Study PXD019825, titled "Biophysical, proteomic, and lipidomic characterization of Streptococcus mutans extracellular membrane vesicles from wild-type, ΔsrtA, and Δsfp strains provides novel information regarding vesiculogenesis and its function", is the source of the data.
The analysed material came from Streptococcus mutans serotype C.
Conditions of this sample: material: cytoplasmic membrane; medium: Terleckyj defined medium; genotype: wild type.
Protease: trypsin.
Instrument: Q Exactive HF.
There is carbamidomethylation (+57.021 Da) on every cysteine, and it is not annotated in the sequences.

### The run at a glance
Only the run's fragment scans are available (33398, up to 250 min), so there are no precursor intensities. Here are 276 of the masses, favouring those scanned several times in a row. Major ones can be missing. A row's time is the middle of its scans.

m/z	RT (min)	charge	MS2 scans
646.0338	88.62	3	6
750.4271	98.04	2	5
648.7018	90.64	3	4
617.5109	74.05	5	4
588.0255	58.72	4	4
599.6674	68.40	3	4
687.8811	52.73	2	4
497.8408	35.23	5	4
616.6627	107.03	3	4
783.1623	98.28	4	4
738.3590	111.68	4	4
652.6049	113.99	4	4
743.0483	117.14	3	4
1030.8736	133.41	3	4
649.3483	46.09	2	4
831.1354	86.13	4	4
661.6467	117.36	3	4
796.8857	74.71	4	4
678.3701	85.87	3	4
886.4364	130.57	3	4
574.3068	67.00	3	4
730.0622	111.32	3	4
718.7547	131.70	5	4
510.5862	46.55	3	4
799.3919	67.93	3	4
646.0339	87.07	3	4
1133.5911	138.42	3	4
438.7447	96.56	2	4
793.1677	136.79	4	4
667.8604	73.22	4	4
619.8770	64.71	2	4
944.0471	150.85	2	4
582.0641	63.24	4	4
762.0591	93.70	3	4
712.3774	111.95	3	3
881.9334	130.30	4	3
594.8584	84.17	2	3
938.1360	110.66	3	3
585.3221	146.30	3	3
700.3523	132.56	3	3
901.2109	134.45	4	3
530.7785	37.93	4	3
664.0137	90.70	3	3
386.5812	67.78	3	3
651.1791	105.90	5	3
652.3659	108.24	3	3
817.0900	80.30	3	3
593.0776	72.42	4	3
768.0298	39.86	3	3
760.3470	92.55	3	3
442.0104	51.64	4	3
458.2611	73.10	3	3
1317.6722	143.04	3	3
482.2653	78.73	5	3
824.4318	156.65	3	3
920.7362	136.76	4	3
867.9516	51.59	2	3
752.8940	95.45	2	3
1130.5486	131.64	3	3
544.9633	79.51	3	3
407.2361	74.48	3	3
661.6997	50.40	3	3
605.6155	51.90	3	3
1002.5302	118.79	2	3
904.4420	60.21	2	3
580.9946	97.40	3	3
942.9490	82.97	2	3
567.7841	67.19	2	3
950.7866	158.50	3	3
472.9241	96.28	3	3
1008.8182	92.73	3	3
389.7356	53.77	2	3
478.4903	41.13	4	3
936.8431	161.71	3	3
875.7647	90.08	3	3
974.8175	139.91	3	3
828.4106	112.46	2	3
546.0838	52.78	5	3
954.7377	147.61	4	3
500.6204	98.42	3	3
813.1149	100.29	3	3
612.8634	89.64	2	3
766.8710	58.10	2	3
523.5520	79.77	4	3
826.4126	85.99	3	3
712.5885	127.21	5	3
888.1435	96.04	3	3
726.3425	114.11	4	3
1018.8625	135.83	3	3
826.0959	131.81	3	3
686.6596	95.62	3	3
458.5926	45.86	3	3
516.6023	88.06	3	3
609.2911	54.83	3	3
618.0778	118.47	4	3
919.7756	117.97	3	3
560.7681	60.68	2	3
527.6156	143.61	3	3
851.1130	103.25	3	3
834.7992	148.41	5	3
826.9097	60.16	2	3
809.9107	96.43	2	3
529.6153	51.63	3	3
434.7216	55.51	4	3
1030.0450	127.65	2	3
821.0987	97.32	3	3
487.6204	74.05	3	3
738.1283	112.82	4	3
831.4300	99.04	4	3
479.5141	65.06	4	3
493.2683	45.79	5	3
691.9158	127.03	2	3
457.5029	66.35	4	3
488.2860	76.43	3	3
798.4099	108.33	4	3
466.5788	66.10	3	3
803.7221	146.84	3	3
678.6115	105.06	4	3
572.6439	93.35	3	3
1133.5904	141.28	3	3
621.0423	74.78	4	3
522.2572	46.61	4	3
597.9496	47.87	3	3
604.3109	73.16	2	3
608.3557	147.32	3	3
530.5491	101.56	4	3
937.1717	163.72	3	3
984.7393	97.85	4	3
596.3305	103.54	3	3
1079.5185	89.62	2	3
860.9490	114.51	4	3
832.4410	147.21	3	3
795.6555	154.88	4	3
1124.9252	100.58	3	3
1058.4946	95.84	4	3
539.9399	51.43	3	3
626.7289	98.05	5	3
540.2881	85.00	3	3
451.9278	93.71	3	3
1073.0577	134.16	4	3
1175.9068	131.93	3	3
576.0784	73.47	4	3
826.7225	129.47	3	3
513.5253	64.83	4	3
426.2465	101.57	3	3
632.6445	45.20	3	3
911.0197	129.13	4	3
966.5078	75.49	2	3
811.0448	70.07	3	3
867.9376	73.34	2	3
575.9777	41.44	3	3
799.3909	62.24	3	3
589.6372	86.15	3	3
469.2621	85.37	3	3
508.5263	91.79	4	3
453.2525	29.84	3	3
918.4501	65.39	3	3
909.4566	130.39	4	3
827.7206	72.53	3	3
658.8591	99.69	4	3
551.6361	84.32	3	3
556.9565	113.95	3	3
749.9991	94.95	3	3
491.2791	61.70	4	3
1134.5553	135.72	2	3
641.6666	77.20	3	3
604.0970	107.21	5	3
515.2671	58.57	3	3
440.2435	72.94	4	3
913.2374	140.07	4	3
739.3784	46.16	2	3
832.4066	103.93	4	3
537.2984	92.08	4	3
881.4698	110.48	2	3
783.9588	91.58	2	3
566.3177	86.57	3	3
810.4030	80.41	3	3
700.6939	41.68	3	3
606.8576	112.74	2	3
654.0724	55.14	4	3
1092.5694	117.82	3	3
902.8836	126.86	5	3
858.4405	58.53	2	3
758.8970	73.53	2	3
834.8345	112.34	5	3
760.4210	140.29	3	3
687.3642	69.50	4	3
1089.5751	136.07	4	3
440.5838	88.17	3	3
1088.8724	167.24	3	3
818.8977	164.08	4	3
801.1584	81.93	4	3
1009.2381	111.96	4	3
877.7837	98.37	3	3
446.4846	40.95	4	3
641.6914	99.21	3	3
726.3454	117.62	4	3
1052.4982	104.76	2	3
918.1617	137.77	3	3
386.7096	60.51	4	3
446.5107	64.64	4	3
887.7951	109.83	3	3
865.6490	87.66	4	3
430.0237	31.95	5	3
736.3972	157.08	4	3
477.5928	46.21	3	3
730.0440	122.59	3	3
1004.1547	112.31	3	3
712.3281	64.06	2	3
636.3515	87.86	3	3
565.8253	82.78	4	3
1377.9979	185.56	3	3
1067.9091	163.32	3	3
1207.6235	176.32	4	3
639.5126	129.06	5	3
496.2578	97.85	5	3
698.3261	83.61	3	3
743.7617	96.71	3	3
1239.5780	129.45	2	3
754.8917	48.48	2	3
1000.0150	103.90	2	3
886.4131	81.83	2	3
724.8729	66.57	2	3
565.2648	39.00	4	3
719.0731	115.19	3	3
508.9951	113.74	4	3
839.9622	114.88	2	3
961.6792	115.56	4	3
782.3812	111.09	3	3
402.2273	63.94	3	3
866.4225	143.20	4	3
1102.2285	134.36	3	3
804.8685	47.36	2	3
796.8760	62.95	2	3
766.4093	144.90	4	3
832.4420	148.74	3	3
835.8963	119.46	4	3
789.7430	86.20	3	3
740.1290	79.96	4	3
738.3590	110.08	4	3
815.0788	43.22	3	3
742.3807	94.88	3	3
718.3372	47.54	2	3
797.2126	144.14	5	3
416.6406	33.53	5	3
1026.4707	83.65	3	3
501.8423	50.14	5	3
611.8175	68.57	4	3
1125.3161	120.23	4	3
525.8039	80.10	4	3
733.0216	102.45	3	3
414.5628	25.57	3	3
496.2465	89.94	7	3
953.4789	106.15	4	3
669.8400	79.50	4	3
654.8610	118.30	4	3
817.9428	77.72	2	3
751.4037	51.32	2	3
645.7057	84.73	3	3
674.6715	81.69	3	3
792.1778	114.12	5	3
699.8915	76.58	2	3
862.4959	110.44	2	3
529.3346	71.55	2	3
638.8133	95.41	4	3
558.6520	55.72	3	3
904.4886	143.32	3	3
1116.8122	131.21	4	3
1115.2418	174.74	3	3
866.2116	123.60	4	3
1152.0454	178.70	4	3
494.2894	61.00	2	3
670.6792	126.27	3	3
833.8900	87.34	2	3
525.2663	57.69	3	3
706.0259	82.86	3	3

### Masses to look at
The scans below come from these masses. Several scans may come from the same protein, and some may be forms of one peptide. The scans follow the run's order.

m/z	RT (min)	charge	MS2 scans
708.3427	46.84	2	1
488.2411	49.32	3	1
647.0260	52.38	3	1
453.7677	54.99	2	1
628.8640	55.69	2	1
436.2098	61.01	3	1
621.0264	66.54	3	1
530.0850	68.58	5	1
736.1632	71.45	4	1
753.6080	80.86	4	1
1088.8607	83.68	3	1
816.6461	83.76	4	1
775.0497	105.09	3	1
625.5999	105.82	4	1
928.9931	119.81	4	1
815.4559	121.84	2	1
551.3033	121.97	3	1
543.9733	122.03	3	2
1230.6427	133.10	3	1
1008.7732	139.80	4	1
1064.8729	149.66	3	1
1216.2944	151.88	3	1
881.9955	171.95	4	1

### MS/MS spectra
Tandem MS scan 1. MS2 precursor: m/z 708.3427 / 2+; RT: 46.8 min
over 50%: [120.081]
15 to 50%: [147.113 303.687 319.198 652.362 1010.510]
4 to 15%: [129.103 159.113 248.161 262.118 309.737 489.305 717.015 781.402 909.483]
Best hit: SGFNTQEYGIATK, 0.99
Protein: Transporter substrate-binding domain-containing protein (IGS65_001110, A0AAX1K2U7)
Labelled peaks: y1 = 147.11 | y2 = 248.16 | y3 = 319.20 | y5 = 489.31 | y6 = 652.36 | y7 = 781.40 | y8 = 909.48 | y9 = 1010.51 | y1-18 = 129.10 | internal FN = 262.12 | immonium F = 120.08

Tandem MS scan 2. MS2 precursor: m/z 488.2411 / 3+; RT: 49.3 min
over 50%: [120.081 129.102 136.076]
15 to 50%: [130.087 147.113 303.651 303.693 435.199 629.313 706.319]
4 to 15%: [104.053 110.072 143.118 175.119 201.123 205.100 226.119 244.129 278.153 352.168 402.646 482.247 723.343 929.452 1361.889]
Best hit: RYDVGDKFGFMK, 0.99
Protein: UTP--glucose-1-phosphate uridylyltransferase (gluA, O66123)
Labelled peaks: y1 = 147.11 | y2 = 278.15 | y4 = 482.25 | y5 = 629.31 | y8 = 929.45 | b3 = 435.20 | b6 = 706.32 | y1-18 = 129.10 | y1-17 = 130.09 | internal DK = 244.13 | internal FGF = 352.17 | immonium M = 104.05 | immonium F = 120.08 | immonium Y = 136.08

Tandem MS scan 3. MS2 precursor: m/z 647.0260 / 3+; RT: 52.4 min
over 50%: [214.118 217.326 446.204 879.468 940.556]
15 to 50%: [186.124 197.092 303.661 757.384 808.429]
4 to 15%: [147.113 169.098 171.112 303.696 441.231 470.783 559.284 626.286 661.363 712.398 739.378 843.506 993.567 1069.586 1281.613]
Best hit: IPGYQPTIEPNNLQVKK, 0.90
Protein: Acetolactate synthase (IGS65_006660, A0AAX1K113)
Labelled peaks: y1 = 147.11 | y7 = 843.51 | y8 = 940.56 | y8(2+) = 470.78 | y9 = 1069.59 | b5 = 559.28 | b7 = 757.38 | b7-18 = 739.38 | internal PTIE = 441.23 | internal PGYQ = 446.20

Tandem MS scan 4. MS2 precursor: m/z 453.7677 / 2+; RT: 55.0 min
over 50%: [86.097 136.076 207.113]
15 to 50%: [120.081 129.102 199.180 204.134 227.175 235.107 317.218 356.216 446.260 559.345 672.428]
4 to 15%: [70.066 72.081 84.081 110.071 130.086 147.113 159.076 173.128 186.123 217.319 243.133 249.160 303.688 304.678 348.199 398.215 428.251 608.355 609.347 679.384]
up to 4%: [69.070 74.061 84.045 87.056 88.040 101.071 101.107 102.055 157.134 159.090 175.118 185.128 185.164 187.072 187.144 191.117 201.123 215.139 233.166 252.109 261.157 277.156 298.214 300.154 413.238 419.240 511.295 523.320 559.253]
Best hit: AYIIELGK, 0.99
Protein: UTP--glucose-1-phosphate uridylyltransferase (gluA, O66123)
Labelled peaks: y1 = 147.11 | y2 = 204.13 | y3 = 317.22 | y4 = 446.26 | y5 = 559.35 | y6 = 672.43 | b2 = 235.11 | y1-18 = 129.10 | y1-17 = 130.09 | y2-18 = 186.12 | y4-18 = 428.25 | a2 = 207.11 | internal II-28 = 199.18 | internal IE-28 = 215.14 | internal II = 227.18 | internal IE = 243.13 | internal YI-28 = 249.16 | internal YI = 277.16 | internal ELG = 300.15 | internal IIE = 356.22 | internal IELG = 413.24 | immonium E-18 = 84.05 | immonium K-17 = 84.08 | immonium L/I = 86.10 | immonium K = 101.11 | immonium E = 102.06 | immonium Y = 136.08

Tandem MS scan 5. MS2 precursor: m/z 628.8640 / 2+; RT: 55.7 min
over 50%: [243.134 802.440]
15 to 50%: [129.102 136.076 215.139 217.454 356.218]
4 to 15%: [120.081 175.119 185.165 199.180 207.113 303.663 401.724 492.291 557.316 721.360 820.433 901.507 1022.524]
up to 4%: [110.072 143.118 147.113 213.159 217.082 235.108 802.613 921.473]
Best hit: LELVPVTTQTR, 0.99
Protein: Transporter substrate-binding domain-containing protein (IGS65_001110, A0AAX1K2U7)
Labelled peaks: y1 = 175.12 | y5(2+) = 303.66 | y7 = 802.44 | y7(2+) = 401.72 | y8 = 901.51 | b2 = 243.13 | b3 = 356.22 | a2 = 215.14 | internal LV-28 = 185.17 | internal LV = 213.16
Likely interfering peptide: YATTVNDGIFR, 2+, precursor 628.82. Ions: b2 = 235.11 | y4 = 492.29 | y6 = 721.36 | y7 = 820.43 | y8 = 921.47 | y9 = 1022.52

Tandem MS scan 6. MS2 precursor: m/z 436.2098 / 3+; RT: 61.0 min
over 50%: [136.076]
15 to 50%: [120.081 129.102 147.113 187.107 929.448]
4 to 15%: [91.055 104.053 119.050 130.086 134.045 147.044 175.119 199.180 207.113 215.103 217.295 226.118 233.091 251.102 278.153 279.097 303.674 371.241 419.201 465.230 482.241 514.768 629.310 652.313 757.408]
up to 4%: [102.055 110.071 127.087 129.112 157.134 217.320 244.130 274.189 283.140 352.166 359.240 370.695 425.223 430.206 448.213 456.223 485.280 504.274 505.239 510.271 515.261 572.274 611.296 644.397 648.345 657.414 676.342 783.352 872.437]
Relative to scan 2, the neutral mass is about 156.09 Da lighter. Shared peaks include that scan's y1, y2, y4, y5 and y8. Shifted by that mass: scan 2's b3 to 279.10 (b2 here).
Best hit: YDVGDKFGFMK, 0.99
Protein: UTP--glucose-1-phosphate uridylyltransferase (gluA, O66123)
Labelled peaks: y1 = 147.11 | y2 = 278.15 | y3 = 425.22 | y4 = 482.24 | y5 = 629.31 | y6 = 757.41 | y7 = 872.44 | y8 = 929.45 | y8(2+) = 465.23 | y9(2+) = 514.77 | y10(2+) = 572.27 | b2 = 279.10 | y1-18 = 129.10 | y1-17 = 130.09 | y6-17(2+) = 370.70 | y8-18(2+) = 456.22 | a2 = 251.10 | prec-18(3+) = 430.21 | internal DV-28 = 187.11 | internal DV = 215.10 | internal DK = 244.13 | internal FGF = 352.17 | immonium M = 104.05 | immonium F = 120.08 | immonium Y = 136.08
Likely interfering peptide: RFDGSLFNPVR, 3+, precursor 436.57. Ions: y1 = 175.12 | y2 = 274.19 | y3 = 371.24 | b3 = 419.20 | y4 = 485.28 | b6 = 676.34

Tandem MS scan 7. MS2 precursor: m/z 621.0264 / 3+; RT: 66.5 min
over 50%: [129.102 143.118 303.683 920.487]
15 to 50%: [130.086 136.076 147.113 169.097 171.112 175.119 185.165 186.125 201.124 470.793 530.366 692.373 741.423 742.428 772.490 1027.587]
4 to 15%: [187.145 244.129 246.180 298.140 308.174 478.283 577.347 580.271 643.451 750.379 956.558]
Best hit: AVVAHVDIDPAEIGKVVK isolated at M+1, 0.99
Protein: Acetolactate synthase (IGS65_006660, A0AAX1K113)
Labelled peaks: y1 = 147.11 | y2 = 246.18 | y5 = 530.37 | y6 = 643.45 | y7 = 772.49 | y9(2+) = 470.79 | b2 = 171.11 | b5 = 478.28 | b6 = 577.35 | b7 = 692.37 | b9 = 920.49 | y1-18 = 129.10 | y1-17 = 130.09 | a2 = 143.12 | internal PAE = 298.14 | internal VAH = 308.17

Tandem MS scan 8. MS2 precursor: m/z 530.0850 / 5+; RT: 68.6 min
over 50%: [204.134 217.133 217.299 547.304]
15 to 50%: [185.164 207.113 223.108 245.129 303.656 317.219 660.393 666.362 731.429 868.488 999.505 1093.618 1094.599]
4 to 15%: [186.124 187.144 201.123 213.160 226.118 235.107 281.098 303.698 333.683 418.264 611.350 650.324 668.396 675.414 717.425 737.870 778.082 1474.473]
Best hit: APFSYKFDQEVIKPQHAIETIGK, 0.90
Protein: Acetolactate synthase (IGS65_006660, A0AAX1K113)
Labelled peaks: y2 = 204.13 | y3 = 317.22 | y4 = 418.26 | y5 = 547.30 | y6 = 660.39 | y7 = 731.43 | y8 = 868.49 | y11(2+) = 611.35 | y13(2+) = 717.43 | y2-18 = 186.12 | y4-17(2+) = 201.12 | internal VI-28 = 185.16 | internal FS-28 = 207.11 | internal VI = 213.16 | internal PF-28 = 217.13 | internal PQ = 226.12 | internal FS = 235.11 | internal PF = 245.13

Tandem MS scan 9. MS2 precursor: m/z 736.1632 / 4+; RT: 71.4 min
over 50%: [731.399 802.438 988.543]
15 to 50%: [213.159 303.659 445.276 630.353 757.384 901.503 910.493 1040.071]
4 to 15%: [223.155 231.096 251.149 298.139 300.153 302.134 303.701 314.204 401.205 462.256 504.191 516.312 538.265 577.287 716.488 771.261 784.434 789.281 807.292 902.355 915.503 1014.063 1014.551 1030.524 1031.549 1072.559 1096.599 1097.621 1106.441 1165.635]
Best hit: IVTEAVHIATTGRPGPVVIDLPKDVSEK, 0.90
Protein: Acetolactate synthase (IGS65_006660, A0AAX1K113)
Labelled peaks: y4 = 462.26 | y5 = 577.29 | y7 = 802.44 | y8 = 915.50 | y9 = 1030.52 | y20(2+) = 1040.07 | y21(2+) = 1096.60 | y26(3+) = 910.49 | b2 = 213.16 | b3 = 314.20 | b20(2+) = 1014.06 | y7-18 = 784.43 | y20-17(2+) = 1031.55 | internal EAV = 300.15 | internal TEA = 302.13
Likely interfering peptide: SGETEDSTIADISVATNAGQIK, 3+, precursor 736.36. Ions: y4 = 445.28 | b5 = 504.19 | y5 = 516.31 | y6 = 630.35 | y7 = 731.40 | b8 = 807.29 | y9 = 901.50 | y10 = 988.54 | b11 = 1106.44

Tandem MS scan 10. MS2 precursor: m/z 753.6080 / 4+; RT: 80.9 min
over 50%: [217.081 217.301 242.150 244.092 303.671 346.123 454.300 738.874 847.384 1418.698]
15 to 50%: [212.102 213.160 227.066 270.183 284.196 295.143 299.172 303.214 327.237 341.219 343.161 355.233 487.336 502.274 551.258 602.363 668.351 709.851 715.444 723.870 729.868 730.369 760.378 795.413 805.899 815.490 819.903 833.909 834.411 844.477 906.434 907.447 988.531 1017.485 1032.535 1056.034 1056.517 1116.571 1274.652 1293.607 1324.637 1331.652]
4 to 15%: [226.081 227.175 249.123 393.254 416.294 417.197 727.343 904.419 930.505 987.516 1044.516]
Best hit: QDVPNFGYYNAETGKYEGMEIDIARK isolated at M+3, 0.70; or QDVPN(deam)FGYYNAETGKYEGMEIDIARK isolated at M+2, 0.15; or QDVPNFGYYN(deam)AETGKYEGMEIDIARK isolated at M+2, 0.05
Protein: Transporter substrate-binding domain-containing protein (IGS65_001110, A0AAX1K2U7)
Labelled peaks (first sequence): y2 = 303.21 | y4 = 487.34 | y5 = 602.36 | y6 = 715.44 | y7 = 844.48 | y9 = 1032.54 | y11 = 1324.64 | y14(2+) = 805.90 | y18(2+) = 1044.52 | b2 = 244.09 | b3 = 343.16 | b2-18 = 226.08 | b2-17 = 227.07

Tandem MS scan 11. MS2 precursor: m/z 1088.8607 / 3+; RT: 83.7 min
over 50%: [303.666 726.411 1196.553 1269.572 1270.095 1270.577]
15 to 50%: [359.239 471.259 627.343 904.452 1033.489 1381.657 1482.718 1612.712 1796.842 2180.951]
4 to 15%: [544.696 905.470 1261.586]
Best hit: VGVKQDVPNFGYYNAETGKYEGMEIDIAR isolated at M+1, 0.90
Protein: Transporter substrate-binding domain-containing protein (IGS65_001110, A0AAX1K2U7)
Labelled peaks: y3 = 359.24 | y8 = 904.45 | y9 = 1033.49 | y10 = 1196.55 | y12 = 1381.66 | y13 = 1482.72 | y16 = 1796.84 | y22(2+) = 1269.57 | b6 = 627.34 | b7 = 726.41

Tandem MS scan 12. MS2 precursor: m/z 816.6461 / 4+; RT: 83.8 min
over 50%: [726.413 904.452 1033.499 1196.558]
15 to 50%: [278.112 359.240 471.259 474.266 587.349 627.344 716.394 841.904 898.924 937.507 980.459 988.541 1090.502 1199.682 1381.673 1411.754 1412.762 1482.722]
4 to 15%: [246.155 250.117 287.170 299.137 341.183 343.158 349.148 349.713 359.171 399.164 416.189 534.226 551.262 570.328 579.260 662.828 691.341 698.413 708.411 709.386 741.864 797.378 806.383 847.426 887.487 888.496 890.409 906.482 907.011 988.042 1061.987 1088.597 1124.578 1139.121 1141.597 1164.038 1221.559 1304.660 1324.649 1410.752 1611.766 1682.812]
Best hit: VGVKQDVPNFGYYNAETGKYEGMEIDIAR, 0.99
Protein: Transporter substrate-binding domain-containing protein (IGS65_001110, A0AAX1K2U7)
Labelled peaks: y2 = 246.16 | y3 = 359.24 | y4 = 474.27 | y5 = 587.35 | y6 = 716.39 | y7 = 847.43 | y8 = 904.45 | y9 = 1033.50 | y10 = 1196.56 | y11 = 1324.65 | y11(2+) = 662.83 | y12 = 1381.67 | y12(2+) = 691.34 | y13 = 1482.72 | y13(2+) = 741.86 | y14 = 1611.77 | y14(2+) = 806.38 | y15 = 1682.81 | y15(2+) = 841.90 | y16(2+) = 898.92 | y17(2+) = 980.46 | y18(2+) = 1061.99 | y19(2+) = 1090.50 | y20(2+) = 1164.04 | b6 = 627.34 | b7 = 726.41 | b9 = 937.51 | b11 = 1141.60 | b12 = 1304.66 | y5-17 = 570.33 | y14-18(2+) = 797.38 | y16-17(2+) = 890.41 | b7-17 = 709.39 | b11-17 = 1124.58 | a7 = 698.41 | internal YN-28 = 250.12 | internal YN = 278.11 | internal TGK = 287.17 | internal QDV = 343.16 | internal YNA = 349.15 | internal PNF = 359.17 | internal PNFG = 416.19 | internal VKQD = 471.26

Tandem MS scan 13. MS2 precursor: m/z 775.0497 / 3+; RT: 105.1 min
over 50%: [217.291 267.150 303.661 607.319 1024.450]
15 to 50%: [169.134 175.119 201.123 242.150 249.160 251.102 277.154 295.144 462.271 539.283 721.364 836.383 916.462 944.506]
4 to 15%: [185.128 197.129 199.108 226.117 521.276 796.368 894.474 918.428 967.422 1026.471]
Best hit: IAGISDIEVADTLGMDNPTAYR isolated at M+1, 0.90
Protein: Uncharacterized RNA methyltransferase SMU_788 (SMU_788, Q8DUV4)
Labelled peaks: y1 = 175.12 | y5 = 607.32 | y6 = 721.36 | y7 = 836.38 | y8 = 967.42 | y9 = 1024.45 | b2 = 185.13 | b3 = 242.15 | b6-18 = 539.28

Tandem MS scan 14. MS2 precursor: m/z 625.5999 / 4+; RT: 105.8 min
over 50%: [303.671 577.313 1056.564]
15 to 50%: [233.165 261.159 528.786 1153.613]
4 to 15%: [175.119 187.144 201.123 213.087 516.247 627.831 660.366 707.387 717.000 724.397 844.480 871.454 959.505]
Best hit: no reliable match

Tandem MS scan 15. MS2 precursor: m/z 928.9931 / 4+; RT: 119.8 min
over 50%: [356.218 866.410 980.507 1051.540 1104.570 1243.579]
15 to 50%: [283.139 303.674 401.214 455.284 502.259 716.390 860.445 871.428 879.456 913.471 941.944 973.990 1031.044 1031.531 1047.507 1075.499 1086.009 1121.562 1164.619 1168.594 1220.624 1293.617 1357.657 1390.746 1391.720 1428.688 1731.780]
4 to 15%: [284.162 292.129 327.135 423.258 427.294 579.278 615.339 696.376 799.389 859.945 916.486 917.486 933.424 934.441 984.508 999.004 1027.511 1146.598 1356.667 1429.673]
Best hit: LELVPVTTQTREPLMDNGQVDLVIATYTITPER, 0.90
Protein: Transporter substrate-binding domain-containing protein (IGS65_001110, A0AAX1K2U7)
Labelled peaks: y3 = 401.21 | y4 = 502.26 | y5 = 615.34 | y6 = 716.39 | y7 = 879.46 | y8 = 980.51 | y9 = 1051.54 | y10 = 1164.62 | b3 = 356.22 | b4 = 455.28 | y10-18 = 1146.60

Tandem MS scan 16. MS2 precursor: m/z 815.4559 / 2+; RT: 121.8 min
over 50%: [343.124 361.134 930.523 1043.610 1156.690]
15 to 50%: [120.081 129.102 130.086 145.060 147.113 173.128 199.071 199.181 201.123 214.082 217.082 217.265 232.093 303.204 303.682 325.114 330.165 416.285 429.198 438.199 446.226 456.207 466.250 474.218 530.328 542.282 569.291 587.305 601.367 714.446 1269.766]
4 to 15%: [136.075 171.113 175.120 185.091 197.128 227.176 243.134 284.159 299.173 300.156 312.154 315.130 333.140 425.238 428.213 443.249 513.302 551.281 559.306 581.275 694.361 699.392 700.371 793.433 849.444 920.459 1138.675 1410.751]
Best hit: SGSEILLDTLANLGVK, 0.99
Protein: Acetolactate synthase (IGS65_006660, A0AAX1K113)
Labelled peaks: y1 = 147.11 | y3 = 303.20 | y4 = 416.29 | y5 = 530.33 | y6 = 601.37 | y7 = 714.45 | y9 = 930.52 | y10 = 1043.61 | y11 = 1156.69 | y12 = 1269.77 | b2 = 145.06 | b3 = 232.09 | b4 = 361.13 | b5 = 474.22 | b6 = 587.31 | y1-18 = 129.10 | y1-17 = 130.09 | y5-17 = 513.30 | y11-18 = 1138.68 | b3-18 = 214.08 | b4-18 = 343.12 | b5-18 = 456.21 | b6-18 = 569.29 | a4 = 333.14 | a5 = 446.23 | a6 = 559.31 | internal LG = 171.11 | internal SE-18 = 199.07 | internal IL-28 = 199.18 | internal SE = 217.08 | internal IL = 227.18 | internal EI = 243.13 | internal LAN = 299.17 | internal SEI-18 = 312.15 | internal SEI = 330.17 | internal SEIL = 443.25

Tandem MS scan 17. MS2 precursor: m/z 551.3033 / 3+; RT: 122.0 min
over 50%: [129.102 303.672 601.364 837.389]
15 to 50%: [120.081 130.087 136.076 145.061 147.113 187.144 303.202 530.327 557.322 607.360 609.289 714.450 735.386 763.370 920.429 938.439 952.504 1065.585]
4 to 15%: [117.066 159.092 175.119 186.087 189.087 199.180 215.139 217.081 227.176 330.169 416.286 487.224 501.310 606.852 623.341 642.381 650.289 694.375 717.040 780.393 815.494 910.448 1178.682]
Against scan 16, this peptide measures about 21.99 Da heavier. Shared peaks include scan 16's b2, y1, y3, y4, y5, y6 and y7. Moved by the same mass: that scan's y9 to 952.50, y10 to 1065.59, y11 to 1178.68.
Best hit: SGSEILLDTLANLGVK, carrying a sodium ion in place of a proton (+21.982 Da) at an undetermined site, 0.90
Protein: Acetolactate synthase (IGS65_006660, A0AAX1K113)
Labelled peaks: y1 = 147.11 | y3 = 303.20 | y4 = 416.29 | y5 = 530.33 | y6 = 601.36 | y7 = 714.45 | y8 = 815.49 | y9 = 952.50 | y10 = 1065.59 | y11 = 1178.68 | b2 = 145.06 | b8 = 837.39 | b9 = 938.44 | y1-18 = 129.10 | y1-17 = 130.09 | b9-18 = 920.43 | a2 = 117.07 | a9 = 910.45 | internal AN = 186.09 | internal TL-28 = 187.14 | internal SE-28 = 189.09 | internal IL-28 = 199.18 | internal TL = 215.14 | internal SE = 217.08 | internal IL = 227.18

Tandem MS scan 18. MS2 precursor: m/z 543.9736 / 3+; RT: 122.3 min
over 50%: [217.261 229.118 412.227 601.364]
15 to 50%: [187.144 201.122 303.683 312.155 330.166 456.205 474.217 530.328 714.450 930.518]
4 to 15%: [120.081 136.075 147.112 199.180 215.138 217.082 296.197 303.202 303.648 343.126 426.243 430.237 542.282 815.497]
The same neutral mass as scan 16, in a different charge state and at about the same time. Shared peaks include that scan's b5, y1, y3, y5, y6, y7 and y9.
Best hit: SGSEILLDTLANLGVK, 0.99
Protein: Acetolactate synthase (IGS65_006660, A0AAX1K113)
Labelled peaks: y1 = 147.11 | y3 = 303.20 | y5 = 530.33 | y6 = 601.36 | y7 = 714.45 | y8 = 815.50 | y9 = 930.52 | b5 = 474.22 | b4-18 = 343.13 | b5-18 = 456.21 | internal SEI-18 = 312.16 | internal SEI = 330.17

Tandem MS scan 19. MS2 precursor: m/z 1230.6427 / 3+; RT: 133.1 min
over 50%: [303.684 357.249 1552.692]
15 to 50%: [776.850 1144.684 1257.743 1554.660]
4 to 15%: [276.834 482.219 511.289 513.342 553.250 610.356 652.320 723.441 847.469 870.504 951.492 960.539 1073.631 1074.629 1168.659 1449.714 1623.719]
Best hit: LANPGKEVVLFVGDGGFQMTN(deam)QELAILNGYGVPIK, 0.30; or LANPGKEVVLFVGDGGFQ(deam)MTNQELAILNGYGVPIK, 0.10; or LANPGKEVVLFVGDGGFQMTNQELAILNGYGVPIK isolated at M+1, 0.05; or LANPGKEVVLFVGDGGFQMTNQ(deam)ELAILNGYGVPIK, 0.05
Protein: Acetolactate synthase (IGS65_006660, A0AAX1K113), if the peptide is right
Labelled peaks (first sequence): y3 = 357.25 | y5 = 513.34 | y8 = 847.47 | y9 = 960.54 | y10 = 1073.63 | y11 = 1144.68 | y12 = 1257.74 | b11 = 1168.66 | internal PGKEV = 511.29 | internal PGKEVV = 610.36 | y10+i = 1074.63

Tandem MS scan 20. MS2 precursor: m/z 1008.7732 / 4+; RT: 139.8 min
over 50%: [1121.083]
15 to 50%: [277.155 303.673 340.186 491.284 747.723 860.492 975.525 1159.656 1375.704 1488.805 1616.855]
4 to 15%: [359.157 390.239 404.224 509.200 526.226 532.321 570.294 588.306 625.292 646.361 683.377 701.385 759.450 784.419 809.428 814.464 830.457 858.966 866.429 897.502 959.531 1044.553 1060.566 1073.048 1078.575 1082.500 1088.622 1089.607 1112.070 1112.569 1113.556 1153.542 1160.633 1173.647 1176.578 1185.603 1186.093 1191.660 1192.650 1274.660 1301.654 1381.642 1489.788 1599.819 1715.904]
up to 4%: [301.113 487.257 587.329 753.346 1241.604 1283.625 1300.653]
Best hit: YLLTPEIFTILETQEPGAGNEVQLTDAIDTLNKTQR, 0.99
Protein: UTP--glucose-1-phosphate uridylyltransferase (gluA, O66123)
Labelled peaks: y3 = 404.22 | y4 = 532.32 | y5 = 646.36 | y6 = 759.45 | y7 = 860.49 | y8 = 975.53 | y9 = 1088.62 | y10 = 1159.66 | y11 = 1274.66 | y12 = 1375.70 | y13 = 1488.81 | y14 = 1616.86 | y15 = 1715.90 | y21(2+) = 1121.08 | y21(3+) = 747.72 | y22(2+) = 1185.60 | b2 = 277.16 | b3 = 390.24 | b4 = 491.28 | b7 = 830.46 | b9 = 1078.58 | b10 = 1191.66 | y14-17 = 1599.82 | y21-18(2+) = 1112.07 | y21-17(2+) = 1112.57 | y22-18(2+) = 1176.58 | b8-18 = 959.53 | b9-18 = 1060.57 | b10-18 = 1173.65 | internal GNE = 301.11 | internal PEI = 340.19 | internal ETQ = 359.16 | internal PEIF = 487.26 | internal PGAGNE = 526.23 | internal PEIFTI = 701.39

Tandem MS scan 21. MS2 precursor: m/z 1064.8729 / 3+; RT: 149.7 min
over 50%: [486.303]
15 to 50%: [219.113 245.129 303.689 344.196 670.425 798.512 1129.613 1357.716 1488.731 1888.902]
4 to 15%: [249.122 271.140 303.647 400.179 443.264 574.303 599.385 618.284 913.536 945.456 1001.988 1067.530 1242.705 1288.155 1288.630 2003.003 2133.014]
Best hit: AFVGNEPFVVMLGDDLMDITDDKAIPLTR, 0.90
Protein: UTP--glucose-1-phosphate uridylyltransferase (gluA, O66123)
Labelled peaks: y4 = 486.30 | y5 = 599.39 | y6 = 670.43 | y7 = 798.51 | y8 = 913.54 | y10 = 1129.61 | y11 = 1242.71 | y12 = 1357.72 | y17 = 1888.90 | y19 = 2133.01 | y23(2+) = 1288.16 | b2 = 219.11 | b6 = 618.28 | b24-18(2+) = 1288.63 | internal PF = 245.13 | internal VGN = 271.14 | internal PFV = 344.20 | internal VGNE = 400.18 | internal PFVV = 443.26 | internal PFVVM = 574.30

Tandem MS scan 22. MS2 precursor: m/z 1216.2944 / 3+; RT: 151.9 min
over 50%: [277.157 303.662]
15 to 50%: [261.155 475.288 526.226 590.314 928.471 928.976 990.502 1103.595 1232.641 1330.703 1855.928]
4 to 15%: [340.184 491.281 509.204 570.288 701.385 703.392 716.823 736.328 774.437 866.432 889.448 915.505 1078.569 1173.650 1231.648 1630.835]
Compared with scan 20, this peptide measures about 385.20 Da lighter. The peaks in common include scan 20's b2, b4 and b9. Moved by the same mass: scan 20's y5 to 261.16 (y2 here), y7 to 475.29 (y4 here), y8 to 590.31 (y5 here), y10 to 774.44 (y7 here), y11 to 889.45 (y8 here).
Best hit: YLLTPEIFTILETQEPGAGNEVQLTDAIDTLNK, 0.90
Protein: UTP--glucose-1-phosphate uridylyltransferase (gluA, O66123)
Labelled peaks: y2 = 261.16 | y4 = 475.29 | y5 = 590.31 | y6 = 703.39 | y7 = 774.44 | y8 = 889.45 | y9 = 990.50 | y10 = 1103.60 | y11 = 1231.65 | y12 = 1330.70 | y15 = 1630.84 | y18 = 1855.93 | y18(2+) = 928.47 | b2 = 277.16 | b4 = 491.28 | b9 = 1078.57 | b10-18 = 1173.65 | internal PEI = 340.18 | internal PGAGNE = 526.23 | internal PEIFTI = 701.39 | y18(2+)+i = 928.98

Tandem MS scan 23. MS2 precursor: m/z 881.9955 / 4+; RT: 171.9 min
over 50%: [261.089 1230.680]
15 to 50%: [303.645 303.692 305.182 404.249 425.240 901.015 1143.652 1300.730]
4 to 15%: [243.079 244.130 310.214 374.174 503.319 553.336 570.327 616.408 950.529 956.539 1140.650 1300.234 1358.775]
Best hit: EMLPIVDKPTIQFIVEEALKSGIEDILVVTGK, 0.90
Protein: UTP--glucose-1-phosphate uridylyltransferase (gluA, O66123)
Labelled peaks: y3 = 305.18 | y4 = 404.25 | y5 = 503.32 | y6 = 616.41 | y11 = 1143.65 | y12 = 1230.68 | y13 = 1358.78 | y17(2+) = 901.02 | y18(2+) = 950.53 | y24(2+) = 1300.23 | b2 = 261.09 | b3 = 374.17 | y9-17 = 956.54 | b2-18 = 243.08 | internal DK = 244.13 | internal PIV = 310.21 | internal PIVD = 425.24 | internal PIVDK = 553.34 | y24(2+)+i = 1300.73

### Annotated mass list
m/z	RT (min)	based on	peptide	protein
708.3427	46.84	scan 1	SGFNTQEYGIATK	Transporter substrate-binding domain-containing protein (A0AAX1K2U7)
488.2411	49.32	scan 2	RYDVGDKFGFMK	gluA
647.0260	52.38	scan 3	IPGYQPTIEPNNLQVKK	Acetolactate synthase (A0AAX1K113)
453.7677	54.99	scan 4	AYIIELGK	gluA
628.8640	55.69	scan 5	LELVPVTTQTR	Transporter substrate-binding domain-containing protein (A0AAX1K2U7)
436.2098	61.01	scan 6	YDVGDKFGFMK	gluA
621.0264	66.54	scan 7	AVVAHVDIDPAEIGKVVK isolated at M+1	Acetolactate synthase (A0AAX1K113)
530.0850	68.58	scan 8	APFSYKFDQEVIKPQHAIETIGK	Acetolactate synthase (A0AAX1K113)
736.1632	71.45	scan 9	IVTEAVHIATTGRPGPVVIDLPKDVSEK	Acetolactate synthase (A0AAX1K113)
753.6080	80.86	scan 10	QDVPNFGYYNAETGKYEGMEIDIARK isolated at M+3 (uncertain)	Transporter substrate-binding domain-containing protein (A0AAX1K2U7)
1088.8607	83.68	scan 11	VGVKQDVPNFGYYNAETGKYEGMEIDIAR isolated at M+1	Transporter substrate-binding domain-containing protein (A0AAX1K2U7)
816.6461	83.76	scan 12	VGVKQDVPNFGYYNAETGKYEGMEIDIAR	Transporter substrate-binding domain-containing protein (A0AAX1K2U7)
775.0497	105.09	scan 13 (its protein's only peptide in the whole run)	IAGISDIEVADTLGMDNPTAYR isolated at M+1	SMU_788 (rests on one peptide)
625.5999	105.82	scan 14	unknown	-
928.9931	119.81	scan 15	LELVPVTTQTREPLMDNGQVDLVIATYTITPER	Transporter substrate-binding domain-containing protein (A0AAX1K2U7)
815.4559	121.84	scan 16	SGSEILLDTLANLGVK	Acetolactate synthase (A0AAX1K113)
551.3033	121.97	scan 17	SGSEILLDTLANLGVK plus a sodium ion in place of a proton (+21.982 Da), site not determined	Acetolactate synthase (A0AAX1K113)
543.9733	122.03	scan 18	SGSEILLDTLANLGVK	Acetolactate synthase (A0AAX1K113)
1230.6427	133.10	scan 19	LANPGKEVVLFVGDGGFQMTN(deam)QELAILNGYGVPIK (only a guess)	Acetolactate synthase (A0AAX1K113), if the peptide is right
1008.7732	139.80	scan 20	YLLTPEIFTILETQEPGAGNEVQLTDAIDTLNKTQR	gluA
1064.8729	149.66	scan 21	AFVGNEPFVVMLGDDLMDITDDKAIPLTR	gluA
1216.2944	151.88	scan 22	YLLTPEIFTILETQEPGAGNEVQLTDAIDTLNK	gluA
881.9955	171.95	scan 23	EMLPIVDKPTIQFIVEEALKSGIEDILVVTGK	gluA

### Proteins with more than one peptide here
- Scans 1, 5, 10, 11, 12 and 15: 5 peptides of Transporter substrate-binding domain-containing protein (IGS65_001110, A0AAX1K2U7). These scans cover residues 47-76, 85-117 and 219-231 of its 270 residues.
- Scans 2, 4, 6, 20, 21, 22 and 23: 7 peptides of UTP--glucose-1-phosphate uridylyltransferase (gluA, O66123). These scans cover residues 30-61, 120-148, 213-248, 258-269 and 287-294 of its 306 residues.
- Scans 3, 7, 8, 9, 16, 17 and 18: 5 peptides of Acetolactate synthase (IGS65_006660, A0AAX1K113). These scans cover residues 11-26, 147-174, 186-202, 302-319 and 359-381 of its 567 residues. Scan 19 may belong here too.